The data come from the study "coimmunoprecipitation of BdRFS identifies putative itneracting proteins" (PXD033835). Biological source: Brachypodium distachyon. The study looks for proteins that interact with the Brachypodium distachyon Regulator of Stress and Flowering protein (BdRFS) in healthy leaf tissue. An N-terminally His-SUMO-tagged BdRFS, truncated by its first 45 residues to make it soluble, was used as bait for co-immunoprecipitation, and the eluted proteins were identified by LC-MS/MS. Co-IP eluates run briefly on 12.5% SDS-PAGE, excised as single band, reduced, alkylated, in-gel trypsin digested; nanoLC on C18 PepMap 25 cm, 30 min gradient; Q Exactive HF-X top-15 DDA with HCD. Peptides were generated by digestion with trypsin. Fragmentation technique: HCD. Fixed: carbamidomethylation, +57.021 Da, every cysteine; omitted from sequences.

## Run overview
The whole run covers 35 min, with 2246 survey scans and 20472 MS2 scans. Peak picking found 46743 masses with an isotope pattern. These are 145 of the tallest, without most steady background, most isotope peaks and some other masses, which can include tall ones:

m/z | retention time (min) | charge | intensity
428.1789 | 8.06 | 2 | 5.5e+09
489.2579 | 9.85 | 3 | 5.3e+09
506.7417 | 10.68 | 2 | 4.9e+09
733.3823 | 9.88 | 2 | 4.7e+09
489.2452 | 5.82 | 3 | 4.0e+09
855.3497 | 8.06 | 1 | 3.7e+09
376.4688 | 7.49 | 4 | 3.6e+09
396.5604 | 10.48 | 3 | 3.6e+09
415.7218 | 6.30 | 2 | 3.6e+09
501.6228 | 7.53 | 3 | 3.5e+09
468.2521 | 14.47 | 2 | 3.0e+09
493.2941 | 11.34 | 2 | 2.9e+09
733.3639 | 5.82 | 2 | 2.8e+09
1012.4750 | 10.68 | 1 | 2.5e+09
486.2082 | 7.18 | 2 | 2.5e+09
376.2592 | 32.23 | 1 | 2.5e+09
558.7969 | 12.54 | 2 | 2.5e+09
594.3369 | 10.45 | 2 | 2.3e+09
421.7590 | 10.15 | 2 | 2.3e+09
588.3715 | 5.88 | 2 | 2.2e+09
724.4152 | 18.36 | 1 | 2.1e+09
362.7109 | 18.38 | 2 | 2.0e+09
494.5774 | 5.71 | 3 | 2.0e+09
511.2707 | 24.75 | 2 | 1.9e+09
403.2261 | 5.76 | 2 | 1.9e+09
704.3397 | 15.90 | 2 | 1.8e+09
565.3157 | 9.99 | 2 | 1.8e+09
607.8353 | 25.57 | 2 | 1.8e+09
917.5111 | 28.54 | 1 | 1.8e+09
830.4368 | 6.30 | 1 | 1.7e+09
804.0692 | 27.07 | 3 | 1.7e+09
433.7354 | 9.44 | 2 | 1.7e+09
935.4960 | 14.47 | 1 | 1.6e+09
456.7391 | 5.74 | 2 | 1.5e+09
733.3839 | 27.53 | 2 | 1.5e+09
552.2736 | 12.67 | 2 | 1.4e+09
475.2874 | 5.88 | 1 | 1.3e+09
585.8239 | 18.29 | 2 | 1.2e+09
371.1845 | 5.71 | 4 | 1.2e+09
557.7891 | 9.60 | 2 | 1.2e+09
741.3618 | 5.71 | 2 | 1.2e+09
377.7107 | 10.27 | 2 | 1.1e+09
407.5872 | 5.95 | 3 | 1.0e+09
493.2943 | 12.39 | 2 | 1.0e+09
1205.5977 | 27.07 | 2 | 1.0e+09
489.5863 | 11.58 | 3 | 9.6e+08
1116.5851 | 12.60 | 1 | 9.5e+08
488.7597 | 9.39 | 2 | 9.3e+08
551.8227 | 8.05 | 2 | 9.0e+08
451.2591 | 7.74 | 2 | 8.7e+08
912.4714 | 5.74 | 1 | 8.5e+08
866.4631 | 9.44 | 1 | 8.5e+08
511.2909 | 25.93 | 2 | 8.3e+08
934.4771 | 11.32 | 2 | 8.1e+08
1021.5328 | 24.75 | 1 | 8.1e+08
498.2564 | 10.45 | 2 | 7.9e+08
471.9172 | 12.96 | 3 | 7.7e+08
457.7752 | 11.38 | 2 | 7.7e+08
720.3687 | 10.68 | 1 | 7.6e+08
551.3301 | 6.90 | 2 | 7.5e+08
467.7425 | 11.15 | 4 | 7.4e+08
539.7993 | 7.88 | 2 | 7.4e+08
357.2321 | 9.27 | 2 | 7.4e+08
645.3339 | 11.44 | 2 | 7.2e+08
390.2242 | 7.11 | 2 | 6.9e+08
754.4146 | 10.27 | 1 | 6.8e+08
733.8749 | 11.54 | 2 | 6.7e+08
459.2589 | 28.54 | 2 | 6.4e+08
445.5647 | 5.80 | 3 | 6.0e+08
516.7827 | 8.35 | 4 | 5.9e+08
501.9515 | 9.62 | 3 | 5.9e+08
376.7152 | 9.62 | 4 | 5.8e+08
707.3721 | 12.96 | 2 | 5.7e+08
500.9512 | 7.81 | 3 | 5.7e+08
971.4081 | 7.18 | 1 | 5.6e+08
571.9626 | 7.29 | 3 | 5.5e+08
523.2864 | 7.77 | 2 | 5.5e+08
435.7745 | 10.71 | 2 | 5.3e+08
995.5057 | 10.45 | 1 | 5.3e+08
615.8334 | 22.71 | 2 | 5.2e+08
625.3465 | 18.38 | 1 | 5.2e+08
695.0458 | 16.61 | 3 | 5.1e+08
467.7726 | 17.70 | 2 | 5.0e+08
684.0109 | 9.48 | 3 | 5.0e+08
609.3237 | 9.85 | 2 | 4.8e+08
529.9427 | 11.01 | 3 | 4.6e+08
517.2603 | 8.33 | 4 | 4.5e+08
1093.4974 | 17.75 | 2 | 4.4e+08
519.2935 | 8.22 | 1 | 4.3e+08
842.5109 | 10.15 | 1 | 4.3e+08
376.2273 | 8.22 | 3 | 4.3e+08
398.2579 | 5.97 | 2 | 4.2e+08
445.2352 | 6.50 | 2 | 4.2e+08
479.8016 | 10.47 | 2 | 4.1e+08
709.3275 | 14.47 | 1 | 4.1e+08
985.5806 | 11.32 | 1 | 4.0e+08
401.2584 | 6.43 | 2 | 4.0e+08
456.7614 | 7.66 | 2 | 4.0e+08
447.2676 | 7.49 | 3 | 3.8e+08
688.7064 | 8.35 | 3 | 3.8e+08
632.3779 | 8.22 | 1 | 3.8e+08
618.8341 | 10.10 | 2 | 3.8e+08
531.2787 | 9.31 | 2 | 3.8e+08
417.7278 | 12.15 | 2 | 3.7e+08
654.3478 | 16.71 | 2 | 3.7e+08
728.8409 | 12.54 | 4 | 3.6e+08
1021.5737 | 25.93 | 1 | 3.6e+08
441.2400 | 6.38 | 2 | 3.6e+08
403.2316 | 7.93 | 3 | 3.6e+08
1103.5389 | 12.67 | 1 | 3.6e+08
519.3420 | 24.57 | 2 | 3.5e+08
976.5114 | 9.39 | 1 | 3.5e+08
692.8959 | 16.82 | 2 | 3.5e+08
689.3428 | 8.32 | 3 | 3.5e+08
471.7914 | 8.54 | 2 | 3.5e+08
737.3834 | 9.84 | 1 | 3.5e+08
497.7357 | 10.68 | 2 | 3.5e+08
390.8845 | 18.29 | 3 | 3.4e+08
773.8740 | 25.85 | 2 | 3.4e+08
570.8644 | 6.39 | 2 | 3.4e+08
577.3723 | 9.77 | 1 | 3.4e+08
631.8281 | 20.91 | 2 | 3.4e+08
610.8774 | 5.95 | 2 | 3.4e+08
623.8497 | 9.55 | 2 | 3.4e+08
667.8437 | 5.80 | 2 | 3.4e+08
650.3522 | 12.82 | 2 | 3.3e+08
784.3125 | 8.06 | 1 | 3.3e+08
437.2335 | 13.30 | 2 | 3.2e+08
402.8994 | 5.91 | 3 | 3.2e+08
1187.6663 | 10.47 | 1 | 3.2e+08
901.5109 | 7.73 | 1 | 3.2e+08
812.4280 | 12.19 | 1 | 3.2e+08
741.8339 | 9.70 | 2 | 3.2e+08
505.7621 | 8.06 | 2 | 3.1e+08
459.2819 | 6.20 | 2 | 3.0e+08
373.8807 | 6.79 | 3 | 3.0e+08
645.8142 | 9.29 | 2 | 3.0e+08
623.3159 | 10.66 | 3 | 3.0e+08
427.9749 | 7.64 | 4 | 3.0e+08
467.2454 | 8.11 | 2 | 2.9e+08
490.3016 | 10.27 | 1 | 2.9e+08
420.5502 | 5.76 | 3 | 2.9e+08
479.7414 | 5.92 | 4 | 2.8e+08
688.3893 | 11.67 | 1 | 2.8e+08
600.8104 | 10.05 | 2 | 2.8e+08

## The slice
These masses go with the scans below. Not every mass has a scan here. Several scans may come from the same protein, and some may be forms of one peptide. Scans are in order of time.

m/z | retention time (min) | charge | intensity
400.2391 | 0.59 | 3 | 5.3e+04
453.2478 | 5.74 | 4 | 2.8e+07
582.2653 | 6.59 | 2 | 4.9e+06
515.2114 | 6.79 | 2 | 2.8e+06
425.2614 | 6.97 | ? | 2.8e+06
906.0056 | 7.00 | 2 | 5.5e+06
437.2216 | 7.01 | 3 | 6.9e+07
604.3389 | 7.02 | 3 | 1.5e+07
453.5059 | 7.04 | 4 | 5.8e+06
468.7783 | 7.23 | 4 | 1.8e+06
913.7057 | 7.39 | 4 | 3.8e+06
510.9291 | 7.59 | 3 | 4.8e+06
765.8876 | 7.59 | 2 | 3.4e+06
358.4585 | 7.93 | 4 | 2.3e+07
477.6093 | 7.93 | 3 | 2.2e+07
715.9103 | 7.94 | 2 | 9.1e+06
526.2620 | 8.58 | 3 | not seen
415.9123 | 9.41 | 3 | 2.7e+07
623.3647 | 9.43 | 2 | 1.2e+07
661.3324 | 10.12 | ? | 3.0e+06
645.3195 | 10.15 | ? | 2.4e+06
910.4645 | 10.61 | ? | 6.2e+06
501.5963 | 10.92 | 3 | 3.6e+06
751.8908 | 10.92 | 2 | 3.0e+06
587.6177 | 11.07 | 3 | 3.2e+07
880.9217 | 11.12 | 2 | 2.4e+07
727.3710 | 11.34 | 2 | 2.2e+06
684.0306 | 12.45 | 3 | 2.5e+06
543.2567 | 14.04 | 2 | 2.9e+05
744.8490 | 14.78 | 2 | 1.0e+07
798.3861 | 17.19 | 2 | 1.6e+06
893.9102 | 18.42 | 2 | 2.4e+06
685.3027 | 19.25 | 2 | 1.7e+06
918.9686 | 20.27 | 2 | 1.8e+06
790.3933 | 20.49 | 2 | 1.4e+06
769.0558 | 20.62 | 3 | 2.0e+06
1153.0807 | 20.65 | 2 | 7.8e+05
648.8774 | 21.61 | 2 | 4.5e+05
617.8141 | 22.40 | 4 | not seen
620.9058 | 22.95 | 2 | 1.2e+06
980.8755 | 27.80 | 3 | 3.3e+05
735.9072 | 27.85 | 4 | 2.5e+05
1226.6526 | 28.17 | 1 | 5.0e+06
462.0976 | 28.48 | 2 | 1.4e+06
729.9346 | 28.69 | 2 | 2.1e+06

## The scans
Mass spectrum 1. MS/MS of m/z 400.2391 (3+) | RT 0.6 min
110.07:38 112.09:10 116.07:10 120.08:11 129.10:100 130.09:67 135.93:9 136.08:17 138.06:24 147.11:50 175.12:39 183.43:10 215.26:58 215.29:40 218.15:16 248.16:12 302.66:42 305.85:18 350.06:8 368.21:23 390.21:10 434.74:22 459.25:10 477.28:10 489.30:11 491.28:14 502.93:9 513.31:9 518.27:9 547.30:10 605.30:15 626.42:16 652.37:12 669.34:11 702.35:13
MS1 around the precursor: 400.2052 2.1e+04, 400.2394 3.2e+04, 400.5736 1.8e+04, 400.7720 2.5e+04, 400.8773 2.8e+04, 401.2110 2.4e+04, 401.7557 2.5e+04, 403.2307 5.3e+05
Peak annotations: nothing assigned
Matches: none found

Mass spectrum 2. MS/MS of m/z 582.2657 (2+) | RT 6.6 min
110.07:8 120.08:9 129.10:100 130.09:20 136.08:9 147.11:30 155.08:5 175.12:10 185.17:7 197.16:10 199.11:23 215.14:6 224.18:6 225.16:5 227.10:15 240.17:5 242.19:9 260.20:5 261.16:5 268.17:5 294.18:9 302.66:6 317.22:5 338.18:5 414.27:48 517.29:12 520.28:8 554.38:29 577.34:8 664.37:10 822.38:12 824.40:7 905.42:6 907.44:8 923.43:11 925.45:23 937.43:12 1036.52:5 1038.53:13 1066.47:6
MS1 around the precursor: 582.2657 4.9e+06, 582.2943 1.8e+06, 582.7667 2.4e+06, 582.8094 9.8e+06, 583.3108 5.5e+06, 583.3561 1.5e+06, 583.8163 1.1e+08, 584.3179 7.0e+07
Peak annotations: y1-H2O 129.10 | y1 147.11 | a2 199.11 | y1-NH3 130.09 | b2 227.10 | y8 937.43 | y2 294.18 | imm. F 120.08 | y4 520.28 | y9 1066.47
Matches:
  PESTDNPEFK (0.99)
Protein: Adenosylhomocysteinase (LOC100825651, A0A0Q3HJQ0)

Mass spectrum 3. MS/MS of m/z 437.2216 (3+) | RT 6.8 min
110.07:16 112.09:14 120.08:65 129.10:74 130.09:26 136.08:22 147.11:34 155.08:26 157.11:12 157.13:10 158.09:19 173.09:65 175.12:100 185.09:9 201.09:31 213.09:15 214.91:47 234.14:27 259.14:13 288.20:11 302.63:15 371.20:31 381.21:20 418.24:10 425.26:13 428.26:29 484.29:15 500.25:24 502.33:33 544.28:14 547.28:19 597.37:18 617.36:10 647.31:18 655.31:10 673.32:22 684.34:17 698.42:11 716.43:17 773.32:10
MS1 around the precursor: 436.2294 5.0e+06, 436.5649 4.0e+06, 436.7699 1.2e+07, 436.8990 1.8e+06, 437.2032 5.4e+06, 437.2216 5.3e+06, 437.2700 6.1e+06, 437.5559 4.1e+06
Peak annotations: nothing assigned
Matches: no reliable match

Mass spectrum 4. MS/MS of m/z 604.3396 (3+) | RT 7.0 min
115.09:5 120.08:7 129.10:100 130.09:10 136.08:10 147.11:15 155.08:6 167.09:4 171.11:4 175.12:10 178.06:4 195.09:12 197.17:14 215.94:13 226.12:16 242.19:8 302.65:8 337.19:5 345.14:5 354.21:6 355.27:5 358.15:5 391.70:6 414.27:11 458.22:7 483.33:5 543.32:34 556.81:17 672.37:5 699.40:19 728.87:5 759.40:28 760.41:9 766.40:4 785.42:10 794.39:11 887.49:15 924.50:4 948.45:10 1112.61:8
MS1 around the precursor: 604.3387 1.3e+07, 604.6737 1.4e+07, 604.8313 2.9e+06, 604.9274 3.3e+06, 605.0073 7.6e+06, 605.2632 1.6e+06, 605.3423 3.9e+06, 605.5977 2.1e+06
Peak annotations: y5 543.32 | y7 759.40 | b7 699.40 | y10^2+ 556.81 | y8 887.49 | y1 175.12 | y15^2+ 785.42 | y10 1112.61 | b2 242.19 | int PQK 354.21 | y14^2+ 728.87 | int GATD 345.14 | b3 355.27 | b5 483.33 | y6 672.37
Matches:
  KLIGATDPQKSEPGTIR (0.99)
Protein: Nucleoside diphosphate kinase (NDPK4, V9NBF1)

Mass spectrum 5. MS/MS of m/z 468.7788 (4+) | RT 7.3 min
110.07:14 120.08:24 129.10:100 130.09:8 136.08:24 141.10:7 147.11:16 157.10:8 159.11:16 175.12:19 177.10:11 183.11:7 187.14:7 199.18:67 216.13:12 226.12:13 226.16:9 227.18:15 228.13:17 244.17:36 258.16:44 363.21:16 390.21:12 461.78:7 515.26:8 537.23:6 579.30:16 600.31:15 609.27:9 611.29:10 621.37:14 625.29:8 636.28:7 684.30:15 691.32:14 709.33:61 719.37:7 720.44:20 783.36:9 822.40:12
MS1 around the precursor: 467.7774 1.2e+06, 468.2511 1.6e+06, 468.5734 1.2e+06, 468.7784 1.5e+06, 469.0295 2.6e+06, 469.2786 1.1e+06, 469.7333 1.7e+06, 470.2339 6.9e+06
Peak annotations: nothing assigned
Matches: no peptide assigned

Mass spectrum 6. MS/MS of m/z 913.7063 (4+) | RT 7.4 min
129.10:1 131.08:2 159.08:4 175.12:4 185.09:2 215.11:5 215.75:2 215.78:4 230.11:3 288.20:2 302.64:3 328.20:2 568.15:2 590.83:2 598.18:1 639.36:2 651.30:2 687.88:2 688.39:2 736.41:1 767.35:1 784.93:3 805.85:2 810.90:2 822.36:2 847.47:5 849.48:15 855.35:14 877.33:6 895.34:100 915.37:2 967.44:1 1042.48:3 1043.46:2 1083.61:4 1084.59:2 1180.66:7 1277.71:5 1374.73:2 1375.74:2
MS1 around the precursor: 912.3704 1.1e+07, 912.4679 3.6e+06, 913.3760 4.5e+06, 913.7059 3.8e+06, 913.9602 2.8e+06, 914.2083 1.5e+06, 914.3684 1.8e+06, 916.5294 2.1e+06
Peak annotations: y10 1180.66 | y11 1277.71 | y9 1083.61 | b2 159.08 | b3 230.11 | b20^2+ 1042.48 | y14^2+ 784.93 | y10^2+ 590.83 | y12^2+ iso1 688.39 | a2 131.08 | y11^2+ 639.36 | y12^2+ 687.88 | y1-H2O 129.10 | b10 967.44 | y13^2+ 736.41
Matches:
  SAAPSETHVSPSEETSQKETPPPPPPEKPKVEEK (0.90)
Protein: dihydrolipoyllysine-residue succinyltransferase (LOC100824660, I1GQ82)

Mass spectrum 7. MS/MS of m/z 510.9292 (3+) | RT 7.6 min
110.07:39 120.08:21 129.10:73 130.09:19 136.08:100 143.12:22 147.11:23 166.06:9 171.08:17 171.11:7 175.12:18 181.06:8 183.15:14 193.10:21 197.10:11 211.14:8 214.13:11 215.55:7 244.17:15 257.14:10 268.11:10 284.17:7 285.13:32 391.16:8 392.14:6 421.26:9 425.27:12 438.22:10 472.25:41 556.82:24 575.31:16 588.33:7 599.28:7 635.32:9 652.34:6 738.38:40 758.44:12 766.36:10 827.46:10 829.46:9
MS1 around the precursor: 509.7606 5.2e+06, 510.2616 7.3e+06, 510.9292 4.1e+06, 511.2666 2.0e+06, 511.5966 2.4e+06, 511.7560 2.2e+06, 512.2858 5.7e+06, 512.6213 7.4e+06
Peak annotations: imm. Y 136.08 | y1-H2O 129.10 | b4 472.25 | y1 147.11 | imm. F 120.08 | y1-NH3 130.09 | y6 766.36 | b5 635.32 | int DEF 392.14
Matches:
  LRSDYKDEFVEK isolated at M+2 (0.85)
Protein: dihydrolipoyllysine-residue succinyltransferase (LOC100824660, I1GQ82)

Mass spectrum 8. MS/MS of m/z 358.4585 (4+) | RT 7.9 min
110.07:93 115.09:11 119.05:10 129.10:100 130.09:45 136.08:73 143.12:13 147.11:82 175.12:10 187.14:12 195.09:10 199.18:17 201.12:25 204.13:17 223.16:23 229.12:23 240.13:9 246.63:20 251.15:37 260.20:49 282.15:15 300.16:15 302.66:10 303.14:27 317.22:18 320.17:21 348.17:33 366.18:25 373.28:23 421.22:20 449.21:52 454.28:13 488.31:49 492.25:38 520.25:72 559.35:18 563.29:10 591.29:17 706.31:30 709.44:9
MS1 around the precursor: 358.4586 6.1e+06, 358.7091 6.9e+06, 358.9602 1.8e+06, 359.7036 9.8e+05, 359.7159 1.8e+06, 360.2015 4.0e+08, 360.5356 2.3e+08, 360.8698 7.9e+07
Peak annotations: y1-H2O 129.10 | imm. H 110.07 | y1 147.11 | y1-NH3 130.09 | b2 251.15 | b3-H2O 348.17 | b3 366.18 | a2 223.16 | y3 317.22 | y2 204.13 | y4 454.28 | y7 709.44
Matches:
  HLDEKVAALHLGK (0.99)
Protein: Adenosylhomocysteinase (LOC100825651, A0A0Q3HJQ0)

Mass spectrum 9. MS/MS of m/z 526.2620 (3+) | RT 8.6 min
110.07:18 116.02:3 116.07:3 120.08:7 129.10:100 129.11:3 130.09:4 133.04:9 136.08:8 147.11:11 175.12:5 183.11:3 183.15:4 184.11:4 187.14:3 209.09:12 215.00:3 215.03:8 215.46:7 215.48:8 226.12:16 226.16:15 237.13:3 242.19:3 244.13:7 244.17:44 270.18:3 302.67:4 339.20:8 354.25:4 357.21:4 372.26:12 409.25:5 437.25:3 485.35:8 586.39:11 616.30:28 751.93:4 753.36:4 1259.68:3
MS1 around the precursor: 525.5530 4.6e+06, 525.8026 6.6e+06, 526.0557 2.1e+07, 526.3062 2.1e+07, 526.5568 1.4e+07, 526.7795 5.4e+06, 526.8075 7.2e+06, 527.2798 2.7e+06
Peak annotations: nothing assigned
Matches: none found

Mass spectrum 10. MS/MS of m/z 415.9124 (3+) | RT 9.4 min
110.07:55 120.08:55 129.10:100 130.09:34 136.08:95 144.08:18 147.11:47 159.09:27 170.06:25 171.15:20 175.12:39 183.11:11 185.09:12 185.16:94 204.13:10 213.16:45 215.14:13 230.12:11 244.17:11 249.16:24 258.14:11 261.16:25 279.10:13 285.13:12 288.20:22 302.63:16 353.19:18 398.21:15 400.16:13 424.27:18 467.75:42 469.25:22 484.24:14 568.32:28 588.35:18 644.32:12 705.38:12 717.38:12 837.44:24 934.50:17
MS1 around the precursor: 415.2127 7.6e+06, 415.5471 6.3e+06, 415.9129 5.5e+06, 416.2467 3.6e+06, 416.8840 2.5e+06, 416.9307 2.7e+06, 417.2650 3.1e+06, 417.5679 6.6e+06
Peak annotations: y1-H2O 129.10 | a2 185.16 | imm. F 120.08 | y1 147.11 | b2 213.16 | y8^2+ 467.75 | y1-NH3 130.09 | y7 837.44 | y8 934.50 | y2-NH3 258.14
Matches:
  LVVPSKEFAQK (0.90)
Protein: Nucleoside diphosphate kinase (NDPK4, V9NBF1)

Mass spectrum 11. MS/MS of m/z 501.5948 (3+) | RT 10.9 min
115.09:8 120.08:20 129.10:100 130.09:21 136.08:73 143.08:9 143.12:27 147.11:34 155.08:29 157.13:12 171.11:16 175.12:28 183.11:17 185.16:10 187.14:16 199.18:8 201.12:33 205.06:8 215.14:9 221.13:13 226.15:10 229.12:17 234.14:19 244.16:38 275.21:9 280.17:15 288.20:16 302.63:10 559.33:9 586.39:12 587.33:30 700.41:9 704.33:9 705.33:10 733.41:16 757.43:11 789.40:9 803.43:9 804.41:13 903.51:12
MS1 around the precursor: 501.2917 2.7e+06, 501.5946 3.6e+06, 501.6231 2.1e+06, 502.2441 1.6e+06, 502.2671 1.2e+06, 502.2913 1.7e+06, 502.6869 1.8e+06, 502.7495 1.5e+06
Peak annotations: y1-H2O 129.10 | y1 147.11 | a2 201.12 | y1-NH3 130.09 | y2 234.14 | b2 229.12 | y7 804.41 | y6 705.33
Matches:
  LDLNDKVNVEESK (0.90)
Protein: Co-chaperone protein p23 (LOC100829416, I1I374)

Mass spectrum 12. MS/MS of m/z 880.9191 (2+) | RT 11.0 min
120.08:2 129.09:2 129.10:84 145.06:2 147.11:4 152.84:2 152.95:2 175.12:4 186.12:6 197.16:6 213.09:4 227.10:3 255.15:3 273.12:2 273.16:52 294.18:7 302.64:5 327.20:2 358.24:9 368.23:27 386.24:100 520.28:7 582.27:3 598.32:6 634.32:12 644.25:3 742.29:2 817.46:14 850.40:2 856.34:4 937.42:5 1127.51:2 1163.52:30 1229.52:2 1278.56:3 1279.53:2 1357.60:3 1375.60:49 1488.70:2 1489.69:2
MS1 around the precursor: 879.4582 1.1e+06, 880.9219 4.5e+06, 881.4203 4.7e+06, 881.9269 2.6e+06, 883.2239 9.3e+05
Relative to scan 2, this peptide measures about 597.31 Da heavier. Shared peaks include scan 2's y1, y2, y4 and y8.
Peak annotations: b4 386.24 | y1-H2O 129.10 | b3 273.16 | y12 1375.60 | y10 1163.52 | b4-H2O 368.23 | y5 634.32 | a4 358.24 | y4 520.28 | y2 294.18 | b6 598.32 | int GK 186.12 | y8 937.42 | y1 147.11 | int PD 213.09 | int PE 227.10 | b3-H2O 255.15 | int PESTDN 644.25 | y12-H2O 1357.60 | y10^2+ 582.27 | y11 1278.56 | y7 850.40 | b2 145.06 | y13 1488.70 | b11 1127.51 | imm. F 120.08
Matches:
  SGKIPDPESTDNPEFK (0.99)
Protein: Adenosylhomocysteinase (LOC100825651, A0A0Q3HJQ0)

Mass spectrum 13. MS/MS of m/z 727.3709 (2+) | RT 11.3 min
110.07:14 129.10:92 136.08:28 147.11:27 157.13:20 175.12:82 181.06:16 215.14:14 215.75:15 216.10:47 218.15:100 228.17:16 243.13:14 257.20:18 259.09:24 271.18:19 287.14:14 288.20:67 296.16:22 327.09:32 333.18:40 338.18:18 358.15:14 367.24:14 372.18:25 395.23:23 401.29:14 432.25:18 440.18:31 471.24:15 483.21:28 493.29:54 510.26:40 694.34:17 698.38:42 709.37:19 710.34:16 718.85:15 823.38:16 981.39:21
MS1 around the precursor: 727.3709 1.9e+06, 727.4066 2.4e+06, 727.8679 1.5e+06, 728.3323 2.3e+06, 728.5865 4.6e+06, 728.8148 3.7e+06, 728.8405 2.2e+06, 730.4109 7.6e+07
Peak annotations: nothing assigned
Matches: no peptide assigned

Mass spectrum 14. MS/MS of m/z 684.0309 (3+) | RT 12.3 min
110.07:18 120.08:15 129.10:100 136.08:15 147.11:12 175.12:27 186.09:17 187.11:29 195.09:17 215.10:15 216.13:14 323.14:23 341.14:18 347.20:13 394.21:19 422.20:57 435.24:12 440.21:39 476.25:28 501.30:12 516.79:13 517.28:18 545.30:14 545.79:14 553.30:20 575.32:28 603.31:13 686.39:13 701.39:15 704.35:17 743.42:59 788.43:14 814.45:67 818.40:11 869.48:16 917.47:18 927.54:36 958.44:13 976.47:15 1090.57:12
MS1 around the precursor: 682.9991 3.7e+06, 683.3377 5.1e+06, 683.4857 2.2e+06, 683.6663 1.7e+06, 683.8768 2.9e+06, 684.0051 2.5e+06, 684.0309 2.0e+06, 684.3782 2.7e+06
Peak annotations: y1-H2O 129.10 | b8-NH3^2+ 394.21 | imm. H 110.07 | y18^2+ 917.47 | b2 216.13 | y1 147.11
Matches:
  SKPISHGPSSPDTLLQDAAK isolated at M+1 (0.50)
Protein: Ubiquitin carboxyl-terminal hydrolase (LOC100844074, A0A2K2D4G1), if the peptide is right

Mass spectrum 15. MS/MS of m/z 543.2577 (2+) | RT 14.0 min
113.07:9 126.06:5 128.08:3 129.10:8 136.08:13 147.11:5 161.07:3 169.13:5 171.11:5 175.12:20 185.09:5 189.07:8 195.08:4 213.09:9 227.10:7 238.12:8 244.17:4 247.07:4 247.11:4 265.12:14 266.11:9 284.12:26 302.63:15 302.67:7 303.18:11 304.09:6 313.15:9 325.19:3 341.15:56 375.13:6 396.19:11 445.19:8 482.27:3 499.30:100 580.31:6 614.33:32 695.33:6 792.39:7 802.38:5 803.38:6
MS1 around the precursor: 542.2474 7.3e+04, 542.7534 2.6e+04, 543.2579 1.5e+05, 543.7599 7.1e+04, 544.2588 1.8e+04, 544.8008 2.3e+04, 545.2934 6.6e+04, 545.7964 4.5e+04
Peak annotations: y4 499.30 | b4 341.15 | y5 614.33 | b3 284.12 | y1 175.12 | y2 303.18 | b2 213.09 | a4 313.15 | b3-H2O 266.11 | int GM 189.07 | int AGMD 375.13 | int GMD 304.09 | a2 185.09 | b2-H2O 195.08 | int MD 247.07 | int GM-CO 161.07 | y4-NH3 482.27
Matches:
  (-17.03)-QTAGMDPVQR (0.99)
Protein: Ubiquitin carboxyl-terminal hydrolase (LOC100844074, A0A2K2D4G1)

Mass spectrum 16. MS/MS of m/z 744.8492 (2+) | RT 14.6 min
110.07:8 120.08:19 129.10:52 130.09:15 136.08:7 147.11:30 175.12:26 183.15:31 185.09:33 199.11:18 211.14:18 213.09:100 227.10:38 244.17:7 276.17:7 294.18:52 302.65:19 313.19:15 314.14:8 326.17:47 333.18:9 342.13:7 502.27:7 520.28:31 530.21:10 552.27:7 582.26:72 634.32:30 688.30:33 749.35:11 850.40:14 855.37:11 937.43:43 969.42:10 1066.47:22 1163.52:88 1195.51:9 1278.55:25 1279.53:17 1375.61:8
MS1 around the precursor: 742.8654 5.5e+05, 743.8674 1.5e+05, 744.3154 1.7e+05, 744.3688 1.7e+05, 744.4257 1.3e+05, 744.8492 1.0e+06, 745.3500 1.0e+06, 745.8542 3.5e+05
Compared with scan 12, this peptide measures about 272.14 Da lighter. Recurring here: that scan's y4, y5, y7, y8, y10, y10^2+, y11 and y12. Moved by the same mass: that scan's b6 to 326.17 (b3 here), b11 to 855.37 (b8 here).
Peak annotations: int PD 213.09 | y10 1163.52 | y10^2+ 582.26 | y2 294.18 | y1-H2O 129.10 | b3 326.17 | y8 937.43 | int PE 227.10 | y12^2+ 688.30 | int PD-CO 185.09 | y4 520.28 | a2 183.15 | y1 147.11 | y5 634.32 | y11 1278.55 | b10 1066.47 | imm. F 120.08 | b2 211.14 | int PE-CO 199.11 | y1-NH3 130.09 | y7 850.40 | b8 855.37 | y6 749.35 | int PESTD 530.21 | b9 969.42 | b11 1195.51 | y12 1375.61 | int PES 314.14 | b5 552.27 | y2-H2O 276.17 | int DPE 342.13
Matches:
  IPDPESTDNPEFK (0.99)
Protein: Adenosylhomocysteinase (LOC100825651, A0A0Q3HJQ0)

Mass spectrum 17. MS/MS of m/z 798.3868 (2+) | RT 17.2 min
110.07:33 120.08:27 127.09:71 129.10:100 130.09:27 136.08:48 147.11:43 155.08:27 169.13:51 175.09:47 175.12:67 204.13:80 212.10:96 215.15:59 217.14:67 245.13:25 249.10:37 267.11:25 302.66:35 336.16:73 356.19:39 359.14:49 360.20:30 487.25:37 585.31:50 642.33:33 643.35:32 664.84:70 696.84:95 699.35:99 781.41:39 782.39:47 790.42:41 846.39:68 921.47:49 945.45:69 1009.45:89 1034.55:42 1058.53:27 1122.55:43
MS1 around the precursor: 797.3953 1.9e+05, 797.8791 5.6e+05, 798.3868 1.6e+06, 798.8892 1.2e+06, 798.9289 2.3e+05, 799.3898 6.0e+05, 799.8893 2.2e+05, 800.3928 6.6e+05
Peak annotations: y8 699.35 | int GGP 212.10 | y10 1009.45 | y10-CH4SO 945.45 | y9 846.39 | a2 217.14 | y1 175.12 | y6 585.31 | int M(+15.99)GGP 359.14 | imm. Y 136.08 | y9-CH4SO 782.39 | y11 1122.55 | y7 642.33 | y3 360.20 | b2 245.13
Matches:
  LMGTALYM(+15.99)GGPGAGQR (0.99)
Protein: 6-phosphogluconate dehydrogenase NADP-binding domain-containing protein (LOC100824695, A0A0Q3IVI8)

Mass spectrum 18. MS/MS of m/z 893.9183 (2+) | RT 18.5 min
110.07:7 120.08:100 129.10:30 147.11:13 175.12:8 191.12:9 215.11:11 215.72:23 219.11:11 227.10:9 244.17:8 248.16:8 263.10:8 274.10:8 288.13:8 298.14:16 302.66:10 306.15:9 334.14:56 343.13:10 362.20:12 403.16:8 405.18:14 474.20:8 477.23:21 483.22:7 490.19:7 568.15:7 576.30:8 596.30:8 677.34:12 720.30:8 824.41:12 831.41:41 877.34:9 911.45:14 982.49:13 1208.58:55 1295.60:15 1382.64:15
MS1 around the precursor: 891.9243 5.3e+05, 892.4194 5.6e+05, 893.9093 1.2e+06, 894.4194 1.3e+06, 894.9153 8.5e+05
Peak annotations: imm. F 120.08 | b3 334.14 | y11 1208.58 | y1-H2O 129.10 | y4 477.23 | int PEA 298.14 | y13 1382.64 | y12 1295.60 | b4 405.18 | y8 911.45 | y9 982.49 | y1 147.11 | y3 362.20 | y6 677.34 | y7 824.41 | int FA 219.11 | int PE 227.10 | a3 306.15 | int FA-CO 191.12 | y2 248.16 | y5 576.30 | b5-H2O 474.20 | int DF 263.10
Matches:
  ADFASSPEASFTVDNTK (0.90)
Protein: Carboxypeptidase (LOC100834205, I1HWA5)

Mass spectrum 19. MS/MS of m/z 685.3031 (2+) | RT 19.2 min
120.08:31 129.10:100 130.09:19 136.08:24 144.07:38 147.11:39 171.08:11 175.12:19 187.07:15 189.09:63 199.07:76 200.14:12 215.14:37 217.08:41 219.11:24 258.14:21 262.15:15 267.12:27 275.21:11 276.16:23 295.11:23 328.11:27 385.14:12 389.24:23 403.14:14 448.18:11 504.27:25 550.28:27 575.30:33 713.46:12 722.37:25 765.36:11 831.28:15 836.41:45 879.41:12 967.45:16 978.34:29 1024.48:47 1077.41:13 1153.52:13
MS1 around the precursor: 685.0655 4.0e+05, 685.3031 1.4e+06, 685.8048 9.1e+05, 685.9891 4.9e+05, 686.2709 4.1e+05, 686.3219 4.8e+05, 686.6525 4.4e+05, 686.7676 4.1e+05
Peak annotations: y1-H2O 129.10 | b2-H2O 199.07 | a2 189.09 | y9 1024.48 | y7 836.41 | b2 217.08 | y1 147.11 | y5 575.30 | imm. F 120.08 | b3-H2O 328.11 | y4 504.27 | y6 722.37 | int FA 219.11 | y2 276.16 | y3 389.24 | y2-H2O 258.14 | y1-NH3 130.09 | y8 967.45 | int EG 187.07 | b4 403.14 | b10-NH3 1077.41 | y10 1153.52 | b4-H2O 385.14 | int NFAD 448.18
Matches:
  DTEGMNFADIEK (0.99)
Protein: dihydrolipoyllysine-residue succinyltransferase (LOC100824660, I1GQ82)

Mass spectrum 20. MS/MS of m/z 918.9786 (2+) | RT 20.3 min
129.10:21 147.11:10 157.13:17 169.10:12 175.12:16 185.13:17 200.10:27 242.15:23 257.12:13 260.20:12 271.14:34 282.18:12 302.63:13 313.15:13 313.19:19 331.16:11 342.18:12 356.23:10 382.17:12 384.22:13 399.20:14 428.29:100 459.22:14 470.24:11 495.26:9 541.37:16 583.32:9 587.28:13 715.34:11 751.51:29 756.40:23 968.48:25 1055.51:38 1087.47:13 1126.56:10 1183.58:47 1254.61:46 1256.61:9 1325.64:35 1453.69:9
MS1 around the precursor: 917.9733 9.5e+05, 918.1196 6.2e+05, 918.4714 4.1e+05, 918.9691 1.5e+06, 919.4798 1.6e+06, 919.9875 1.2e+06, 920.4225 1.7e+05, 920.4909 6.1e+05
Peak annotations: y11 1183.58 | y12 1254.61 | y9 1055.51 | y13 1325.64 | int AAQ 271.14 | int AQ 200.10 | y8 968.48 | b3 242.15 | y6 756.40 | b4 313.19 | a2 157.13 | b2 185.13 | y1 175.12 | int GASP 313.15 | b5 384.22 | int AAQA 342.18 | a5 356.23 | y10 1126.56 | b6-NH3 495.26 | y14 1453.69 | b7 583.32
Matches:
  AIGAAQAAGASPDAYYALR (0.90)
Protein: Alanine aminotransferase 2 (LOC100842828, A0A0Q3RQ59)

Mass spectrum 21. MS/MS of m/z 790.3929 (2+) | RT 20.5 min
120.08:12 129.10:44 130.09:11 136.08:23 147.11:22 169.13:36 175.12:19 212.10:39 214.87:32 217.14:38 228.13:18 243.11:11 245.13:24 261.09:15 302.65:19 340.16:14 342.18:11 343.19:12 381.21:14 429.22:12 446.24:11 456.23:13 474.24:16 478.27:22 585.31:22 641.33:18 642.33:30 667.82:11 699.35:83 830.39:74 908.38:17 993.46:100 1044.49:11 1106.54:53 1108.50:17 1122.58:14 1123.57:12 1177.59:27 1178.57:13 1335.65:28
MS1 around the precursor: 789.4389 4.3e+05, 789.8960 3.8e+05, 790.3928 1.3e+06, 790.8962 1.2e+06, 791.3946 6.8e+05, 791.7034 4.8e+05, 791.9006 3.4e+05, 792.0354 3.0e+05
Against scan 17, this peptide measures about 15.99 Da lighter. Recurring here: scan 17's b2, y1, y6, y7 and y8. Moved by the same mass: that scan's y9 to 830.39, y10 to 993.46, y11 to 1106.54.
Peak annotations: y10 993.46 | y8 699.35 | y9 830.39 | y11 1106.54 | int GGP 212.10 | a2 217.14 | y7 642.33 | y14 1335.65 | y12 1177.59 | b2 245.13 | imm. Y 136.08 | y6 585.31 | y1 175.12 | b5 474.24 | b5-H2O 456.23 | a5 446.24
Matches:
  LMGTALYMGGPGAGQR (0.99)
Protein: 6-phosphogluconate dehydrogenase NADP-binding domain-containing protein (LOC100824695, A0A0Q3IVI8)

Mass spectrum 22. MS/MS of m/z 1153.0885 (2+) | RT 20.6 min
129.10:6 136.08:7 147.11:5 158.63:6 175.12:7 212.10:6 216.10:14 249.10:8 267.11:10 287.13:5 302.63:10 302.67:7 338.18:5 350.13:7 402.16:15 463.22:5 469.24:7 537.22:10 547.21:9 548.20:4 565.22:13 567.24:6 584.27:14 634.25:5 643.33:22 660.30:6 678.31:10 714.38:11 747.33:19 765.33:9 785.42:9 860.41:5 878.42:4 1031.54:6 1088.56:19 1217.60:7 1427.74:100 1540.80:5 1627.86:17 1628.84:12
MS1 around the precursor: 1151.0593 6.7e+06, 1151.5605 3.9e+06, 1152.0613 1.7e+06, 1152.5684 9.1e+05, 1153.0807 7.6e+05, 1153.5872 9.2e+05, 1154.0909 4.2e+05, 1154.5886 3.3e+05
Peak annotations: y12 1427.74 | y5 643.33 | b10 1088.56 | b7-H2O 747.33 | y14 1627.86 | b4 402.16 | b2 216.10 | b5 565.22 | y12^2+ 714.38 | b6 678.31 | b5-H2O 547.21 | b7 765.33 | b11 1217.60 | imm. Y 136.08 | int ADY 350.13 | y1 175.12 | y8 1031.54 | b6-H2O 660.30 | y2 338.18 | b3 287.13 | int ADYI 463.22 | b8-H2O 860.41 | b8 878.42 | b5-NH3 548.20
Matches:
  SQADYISIPIEGPYKPAHYR (0.99)
Protein: Adenosylhomocysteinase (LOC100825651, A0A0Q3HJQ0)

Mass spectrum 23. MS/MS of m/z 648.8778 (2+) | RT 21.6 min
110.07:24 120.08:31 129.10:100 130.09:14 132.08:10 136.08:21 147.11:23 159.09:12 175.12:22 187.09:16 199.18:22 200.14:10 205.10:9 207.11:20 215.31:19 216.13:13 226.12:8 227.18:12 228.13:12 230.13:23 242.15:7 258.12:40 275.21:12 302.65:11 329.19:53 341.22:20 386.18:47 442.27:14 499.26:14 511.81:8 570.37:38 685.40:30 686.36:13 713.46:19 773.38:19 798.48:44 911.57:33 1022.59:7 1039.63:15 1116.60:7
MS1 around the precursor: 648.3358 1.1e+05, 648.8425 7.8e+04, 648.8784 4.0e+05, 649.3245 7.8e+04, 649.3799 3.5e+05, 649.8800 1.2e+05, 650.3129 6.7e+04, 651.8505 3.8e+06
Peak annotations: y3 329.19 | b3 386.18 | y7 798.48 | b2 258.12 | y5 570.37 | y8 911.57 | y6 685.40 | a2 230.13 | y1 175.12 | int IL-CO 199.18 | y9 1039.63 | b4 499.26 | y4 442.27 | int IL 227.18 | imm. W 159.09 | y9-NH3^2+ 511.81 | y9-NH3 1022.59 | int QI 242.15
Matches:
  AWQILDKIPGR (0.99)
Protein: Alanine aminotransferase 2 (LOC100842828, A0A0Q3RQ59)

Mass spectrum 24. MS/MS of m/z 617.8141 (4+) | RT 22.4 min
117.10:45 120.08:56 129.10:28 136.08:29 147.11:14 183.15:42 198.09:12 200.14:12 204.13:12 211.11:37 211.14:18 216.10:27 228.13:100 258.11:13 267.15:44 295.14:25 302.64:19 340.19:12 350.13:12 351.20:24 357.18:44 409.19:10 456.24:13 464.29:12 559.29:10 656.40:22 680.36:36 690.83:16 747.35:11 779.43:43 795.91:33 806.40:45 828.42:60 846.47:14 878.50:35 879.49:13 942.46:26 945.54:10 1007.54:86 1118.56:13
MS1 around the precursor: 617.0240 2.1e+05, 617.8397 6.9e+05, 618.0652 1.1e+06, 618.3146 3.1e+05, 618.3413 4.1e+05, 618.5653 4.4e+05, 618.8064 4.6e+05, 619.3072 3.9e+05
Compared with scan 22, the neutral mass is about 163.06 Da heavier. The peaks in common include that scan's b2. Moved by the same mass, divided by the ion's charge: that scan's y5 to 806.40 (y6 here), y12^2+ to 795.91 (y13^2+ here).
Peak annotations: y6 806.40 | y13^2+ 795.91 | imm. Y 136.08 | b2 216.10 | y11^2+ 690.83 | y19-NH3^2+ 1118.56 | b2-H2O 198.09
Matches:
  SQADYISIPIEGPYKPAHYRY (0.60)
Protein: Adenosylhomocysteinase (LOC100825651, A0A0Q3HJQ0), if the peptide is right
Apparently also in the isolation window: VQEVVSEIFGK/2 at m/z 617.84, with y1 147.11 | y2 204.13 | b2 228.13 | y3 351.20 | b3 357.18 | b4 456.24 | y4 464.29 | y6 680.36 | y7 779.43 | y8 878.50 | y9 1007.54

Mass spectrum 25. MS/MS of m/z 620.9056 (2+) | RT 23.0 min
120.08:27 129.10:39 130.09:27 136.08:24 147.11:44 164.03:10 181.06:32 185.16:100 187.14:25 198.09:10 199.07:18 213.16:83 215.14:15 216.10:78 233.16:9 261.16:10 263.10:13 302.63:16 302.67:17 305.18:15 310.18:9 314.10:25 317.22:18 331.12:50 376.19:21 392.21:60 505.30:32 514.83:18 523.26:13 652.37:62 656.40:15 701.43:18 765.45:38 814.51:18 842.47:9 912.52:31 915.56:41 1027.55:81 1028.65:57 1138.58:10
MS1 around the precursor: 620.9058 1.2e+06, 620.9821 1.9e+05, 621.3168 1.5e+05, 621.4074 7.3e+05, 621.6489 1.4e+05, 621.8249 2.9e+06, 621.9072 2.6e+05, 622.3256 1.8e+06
Peak annotations: a2 185.16 | b2 213.16 | y9 1028.65 | y1 147.11 | y8 915.56 | y1-H2O 129.10 | y1-NH3 130.09 | y7 814.51 | y6 701.43 | y3 317.22 | y9^2+ 514.83
Matches:
  IVLTIIRDGLK (0.99)
Protein: Adenosylhomocysteinase (LOC100825651, A0A0Q3HJQ0)

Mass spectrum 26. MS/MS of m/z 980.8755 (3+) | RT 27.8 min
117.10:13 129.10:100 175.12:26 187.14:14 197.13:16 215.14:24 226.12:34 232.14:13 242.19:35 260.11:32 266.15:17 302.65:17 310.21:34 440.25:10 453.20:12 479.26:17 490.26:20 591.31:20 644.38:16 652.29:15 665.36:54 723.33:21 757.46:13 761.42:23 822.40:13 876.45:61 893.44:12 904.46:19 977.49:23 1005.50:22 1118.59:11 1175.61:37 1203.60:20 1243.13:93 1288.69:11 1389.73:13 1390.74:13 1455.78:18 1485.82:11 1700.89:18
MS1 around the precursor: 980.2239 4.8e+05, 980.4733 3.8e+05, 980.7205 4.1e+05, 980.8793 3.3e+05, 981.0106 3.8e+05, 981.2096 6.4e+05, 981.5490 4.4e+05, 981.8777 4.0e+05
Peak annotations: y22^2+ 1243.13 | b3-H2O 310.21 | y1 175.12 | b2 215.14 | y14 1455.78 | b2-H2O 197.13 | y6 644.38 | a2 187.14 | y2 232.14 | y7 757.46 | b12 1485.82 | b8-H2O^2+ 440.25
Matches:
  ITIKPQTDRWVFPETNSGIIVLAEGR (0.90)
Protein: Adenosylhomocysteinase (LOC100825651, A0A0Q3HJQ0)

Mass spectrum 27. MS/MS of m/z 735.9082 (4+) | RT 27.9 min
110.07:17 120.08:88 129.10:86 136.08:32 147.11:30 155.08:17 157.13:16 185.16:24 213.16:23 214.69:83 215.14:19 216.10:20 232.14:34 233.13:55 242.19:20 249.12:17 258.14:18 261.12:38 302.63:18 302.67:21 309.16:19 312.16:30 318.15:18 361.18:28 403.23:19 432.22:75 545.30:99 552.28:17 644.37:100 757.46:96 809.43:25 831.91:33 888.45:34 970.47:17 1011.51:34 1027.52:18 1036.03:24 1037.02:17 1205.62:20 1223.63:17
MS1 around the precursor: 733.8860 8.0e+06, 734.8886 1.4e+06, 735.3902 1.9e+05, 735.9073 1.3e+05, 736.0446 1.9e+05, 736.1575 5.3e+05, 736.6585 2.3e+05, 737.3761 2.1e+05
Same neutral mass as scan 26, at another charge and at about the same time. The peaks in common include that scan's b2, y2, y6 and y7.
Peak annotations: y6 644.37 | y5 545.30 | y7 757.46 | imm. F 120.08 | y4 432.22 | y2 232.14 | y3 361.18 | int IV-CO 185.16 | b18^2+ 1036.03 | int IV 213.16 | int IK 242.19 | int TN 216.10 | b2 215.14 | int SGI 258.14 | b18-NH3^2+ 1027.52
Matches:
  ITIKPQTDRWVFPETNSGIIVLAEGR (0.90)
Protein: Adenosylhomocysteinase (LOC100825651, A0A0Q3HJQ0)

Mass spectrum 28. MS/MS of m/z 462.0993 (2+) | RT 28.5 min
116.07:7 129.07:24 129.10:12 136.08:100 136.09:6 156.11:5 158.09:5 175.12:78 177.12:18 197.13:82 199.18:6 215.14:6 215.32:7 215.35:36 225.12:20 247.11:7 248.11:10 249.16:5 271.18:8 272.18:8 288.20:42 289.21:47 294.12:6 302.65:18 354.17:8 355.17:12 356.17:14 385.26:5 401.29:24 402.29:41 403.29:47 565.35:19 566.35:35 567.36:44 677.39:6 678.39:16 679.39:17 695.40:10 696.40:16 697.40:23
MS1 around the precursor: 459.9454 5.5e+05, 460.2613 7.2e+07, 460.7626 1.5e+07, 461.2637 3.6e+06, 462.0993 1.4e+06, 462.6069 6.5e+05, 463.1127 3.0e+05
Peak annotations: nothing assigned
Matches: no confident match

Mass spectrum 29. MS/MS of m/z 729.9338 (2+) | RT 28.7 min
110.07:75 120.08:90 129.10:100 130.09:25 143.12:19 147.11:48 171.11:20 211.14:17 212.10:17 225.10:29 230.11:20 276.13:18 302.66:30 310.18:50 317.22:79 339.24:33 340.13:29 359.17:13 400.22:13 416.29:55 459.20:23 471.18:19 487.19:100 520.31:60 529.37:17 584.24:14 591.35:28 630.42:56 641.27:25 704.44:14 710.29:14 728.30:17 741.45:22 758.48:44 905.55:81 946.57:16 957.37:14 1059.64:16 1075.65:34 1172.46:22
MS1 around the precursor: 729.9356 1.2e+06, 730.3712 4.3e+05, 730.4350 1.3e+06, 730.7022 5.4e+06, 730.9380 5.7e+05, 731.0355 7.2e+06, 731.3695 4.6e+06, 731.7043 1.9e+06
Peak annotations: y4 520.31 | y2 310.18 | y5 591.35 | b2 171.11 | a2 143.12 | y8 946.57 | y9 1059.64 | y6 704.44 | b4 400.22
Matches:
  LGTQLEILAPIKY (0.99)
Protein: Ribosomal protein L13a (LOC100845636, I1GN62)

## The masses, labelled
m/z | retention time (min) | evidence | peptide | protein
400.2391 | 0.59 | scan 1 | no label | -
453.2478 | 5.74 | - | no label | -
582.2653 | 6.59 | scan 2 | PESTDNPEFK | Adenosylhomocysteinase (A0A0Q3HJQ0)
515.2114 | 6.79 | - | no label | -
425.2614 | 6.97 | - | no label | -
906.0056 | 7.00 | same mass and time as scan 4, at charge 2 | KLIGATDPQKSEPGTIR | NDPK4
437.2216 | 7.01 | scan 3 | no label | -
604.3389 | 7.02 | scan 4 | KLIGATDPQKSEPGTIR | NDPK4
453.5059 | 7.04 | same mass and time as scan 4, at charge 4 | KLIGATDPQKSEPGTIR | NDPK4
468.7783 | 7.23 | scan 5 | no label | -
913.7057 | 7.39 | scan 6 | SAAPSETHVSPSEETSQKETPPPPPPEKPKVEEK | dihydrolipoyllysine-residue succinyltransferase (I1GQ82)
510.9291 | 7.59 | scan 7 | LRSDYKDEFVEK isolated at M+2 | dihydrolipoyllysine-residue succinyltransferase (I1GQ82)
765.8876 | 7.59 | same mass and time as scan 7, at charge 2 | LRSDYKDEFVEK isolated at M+2 | dihydrolipoyllysine-residue succinyltransferase (I1GQ82)
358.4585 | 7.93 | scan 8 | HLDEKVAALHLGK | Adenosylhomocysteinase (A0A0Q3HJQ0)
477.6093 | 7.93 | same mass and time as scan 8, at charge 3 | HLDEKVAALHLGK | Adenosylhomocysteinase (A0A0Q3HJQ0)
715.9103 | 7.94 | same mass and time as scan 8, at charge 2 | HLDEKVAALHLGK | Adenosylhomocysteinase (A0A0Q3HJQ0)
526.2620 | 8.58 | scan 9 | no label | -
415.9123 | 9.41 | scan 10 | LVVPSKEFAQK | NDPK4
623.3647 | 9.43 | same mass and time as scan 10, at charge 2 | LVVPSKEFAQK | NDPK4
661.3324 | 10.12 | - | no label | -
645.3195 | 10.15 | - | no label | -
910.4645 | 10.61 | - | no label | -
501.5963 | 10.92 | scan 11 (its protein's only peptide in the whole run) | LDLNDKVNVEESK | Co-chaperone protein p23 (I1I374) (rests on one peptide)
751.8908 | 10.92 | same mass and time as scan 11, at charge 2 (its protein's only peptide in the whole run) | LDLNDKVNVEESK | Co-chaperone protein p23 (I1I374) (rests on one peptide)
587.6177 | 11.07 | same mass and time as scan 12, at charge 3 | SGKIPDPESTDNPEFK | Adenosylhomocysteinase (A0A0Q3HJQ0)
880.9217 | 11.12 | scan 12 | SGKIPDPESTDNPEFK | Adenosylhomocysteinase (A0A0Q3HJQ0)
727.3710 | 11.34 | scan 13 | no label | -
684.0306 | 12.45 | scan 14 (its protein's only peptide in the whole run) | SKPISHGPSSPDTLLQDAAK isolated at M+1 (uncertain) | Ubiquitin carboxyl-terminal hydrolase (A0A2K2D4G1), if the peptide is right (rests on one peptide)
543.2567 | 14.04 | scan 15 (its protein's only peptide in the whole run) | (-17.03)-QTAGMDPVQR | Ubiquitin carboxyl-terminal hydrolase (A0A2K2D4G1) (rests on one peptide)
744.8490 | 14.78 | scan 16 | IPDPESTDNPEFK | Adenosylhomocysteinase (A0A0Q3HJQ0)
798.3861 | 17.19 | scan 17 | LMGTALYM(+15.99)GGPGAGQR | 6-phosphogluconate dehydrogenase NADP-binding domain-containing protein (A0A0Q3IVI8)
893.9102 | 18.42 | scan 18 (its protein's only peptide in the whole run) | ADFASSPEASFTVDNTK | Carboxypeptidase (I1HWA5) (rests on one peptide)
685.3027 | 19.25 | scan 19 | DTEGMNFADIEK | dihydrolipoyllysine-residue succinyltransferase (I1GQ82)
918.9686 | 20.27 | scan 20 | AIGAAQAAGASPDAYYALR | Alanine aminotransferase 2 (A0A0Q3RQ59)
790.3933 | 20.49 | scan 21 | LMGTALYMGGPGAGQR | 6-phosphogluconate dehydrogenase NADP-binding domain-containing protein (A0A0Q3IVI8)
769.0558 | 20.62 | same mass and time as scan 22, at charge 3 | SQADYISIPIEGPYKPAHYR | Adenosylhomocysteinase (A0A0Q3HJQ0)
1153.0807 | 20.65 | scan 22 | SQADYISIPIEGPYKPAHYR | Adenosylhomocysteinase (A0A0Q3HJQ0)
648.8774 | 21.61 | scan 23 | AWQILDKIPGR | Alanine aminotransferase 2 (A0A0Q3RQ59)
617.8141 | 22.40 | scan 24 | SQADYISIPIEGPYKPAHYRY (uncertain) | Adenosylhomocysteinase (A0A0Q3HJQ0), if the peptide is right
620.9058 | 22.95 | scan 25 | IVLTIIRDGLK | Adenosylhomocysteinase (A0A0Q3HJQ0)
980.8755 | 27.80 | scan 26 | ITIKPQTDRWVFPETNSGIIVLAEGR | Adenosylhomocysteinase (A0A0Q3HJQ0)
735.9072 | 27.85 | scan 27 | ITIKPQTDRWVFPETNSGIIVLAEGR | Adenosylhomocysteinase (A0A0Q3HJQ0)
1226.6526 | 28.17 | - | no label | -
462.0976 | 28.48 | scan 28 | no label | -
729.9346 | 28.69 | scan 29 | LGTQLEILAPIKY | Ribosomal protein L13a (I1GN62)

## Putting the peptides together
- Scans 2, 8, 12, 16, 22, 25, 26 and 27: 7 peptides of Adenosylhomocysteinase (LOC100825651, A0A0Q3HJQ0). These scans cover residues 160-186, 369-394, 442-454 and 465-484 of its 485 residues. Scan 24 may belong here too.
- Scans 4 and 10: 2 peptides of Nucleoside diphosphate kinase (NDPK4, V9NBF1). These scans cover residues 129-139 and 178-194 of its 243 residues.
- Scans 6, 7 and 19: 3 peptides of dihydrolipoyllysine-residue succinyltransferase (LOC100824660, I1GQ82). These scans cover residues 148-181, 249-260 and 319-330 of its 438 residues.
- Scans 20 and 23: 2 peptides of Alanine aminotransferase 2 (LOC100842828, A0A0Q3RQ59). These scans cover residues 153-163 and 465-483 of its 599 residues.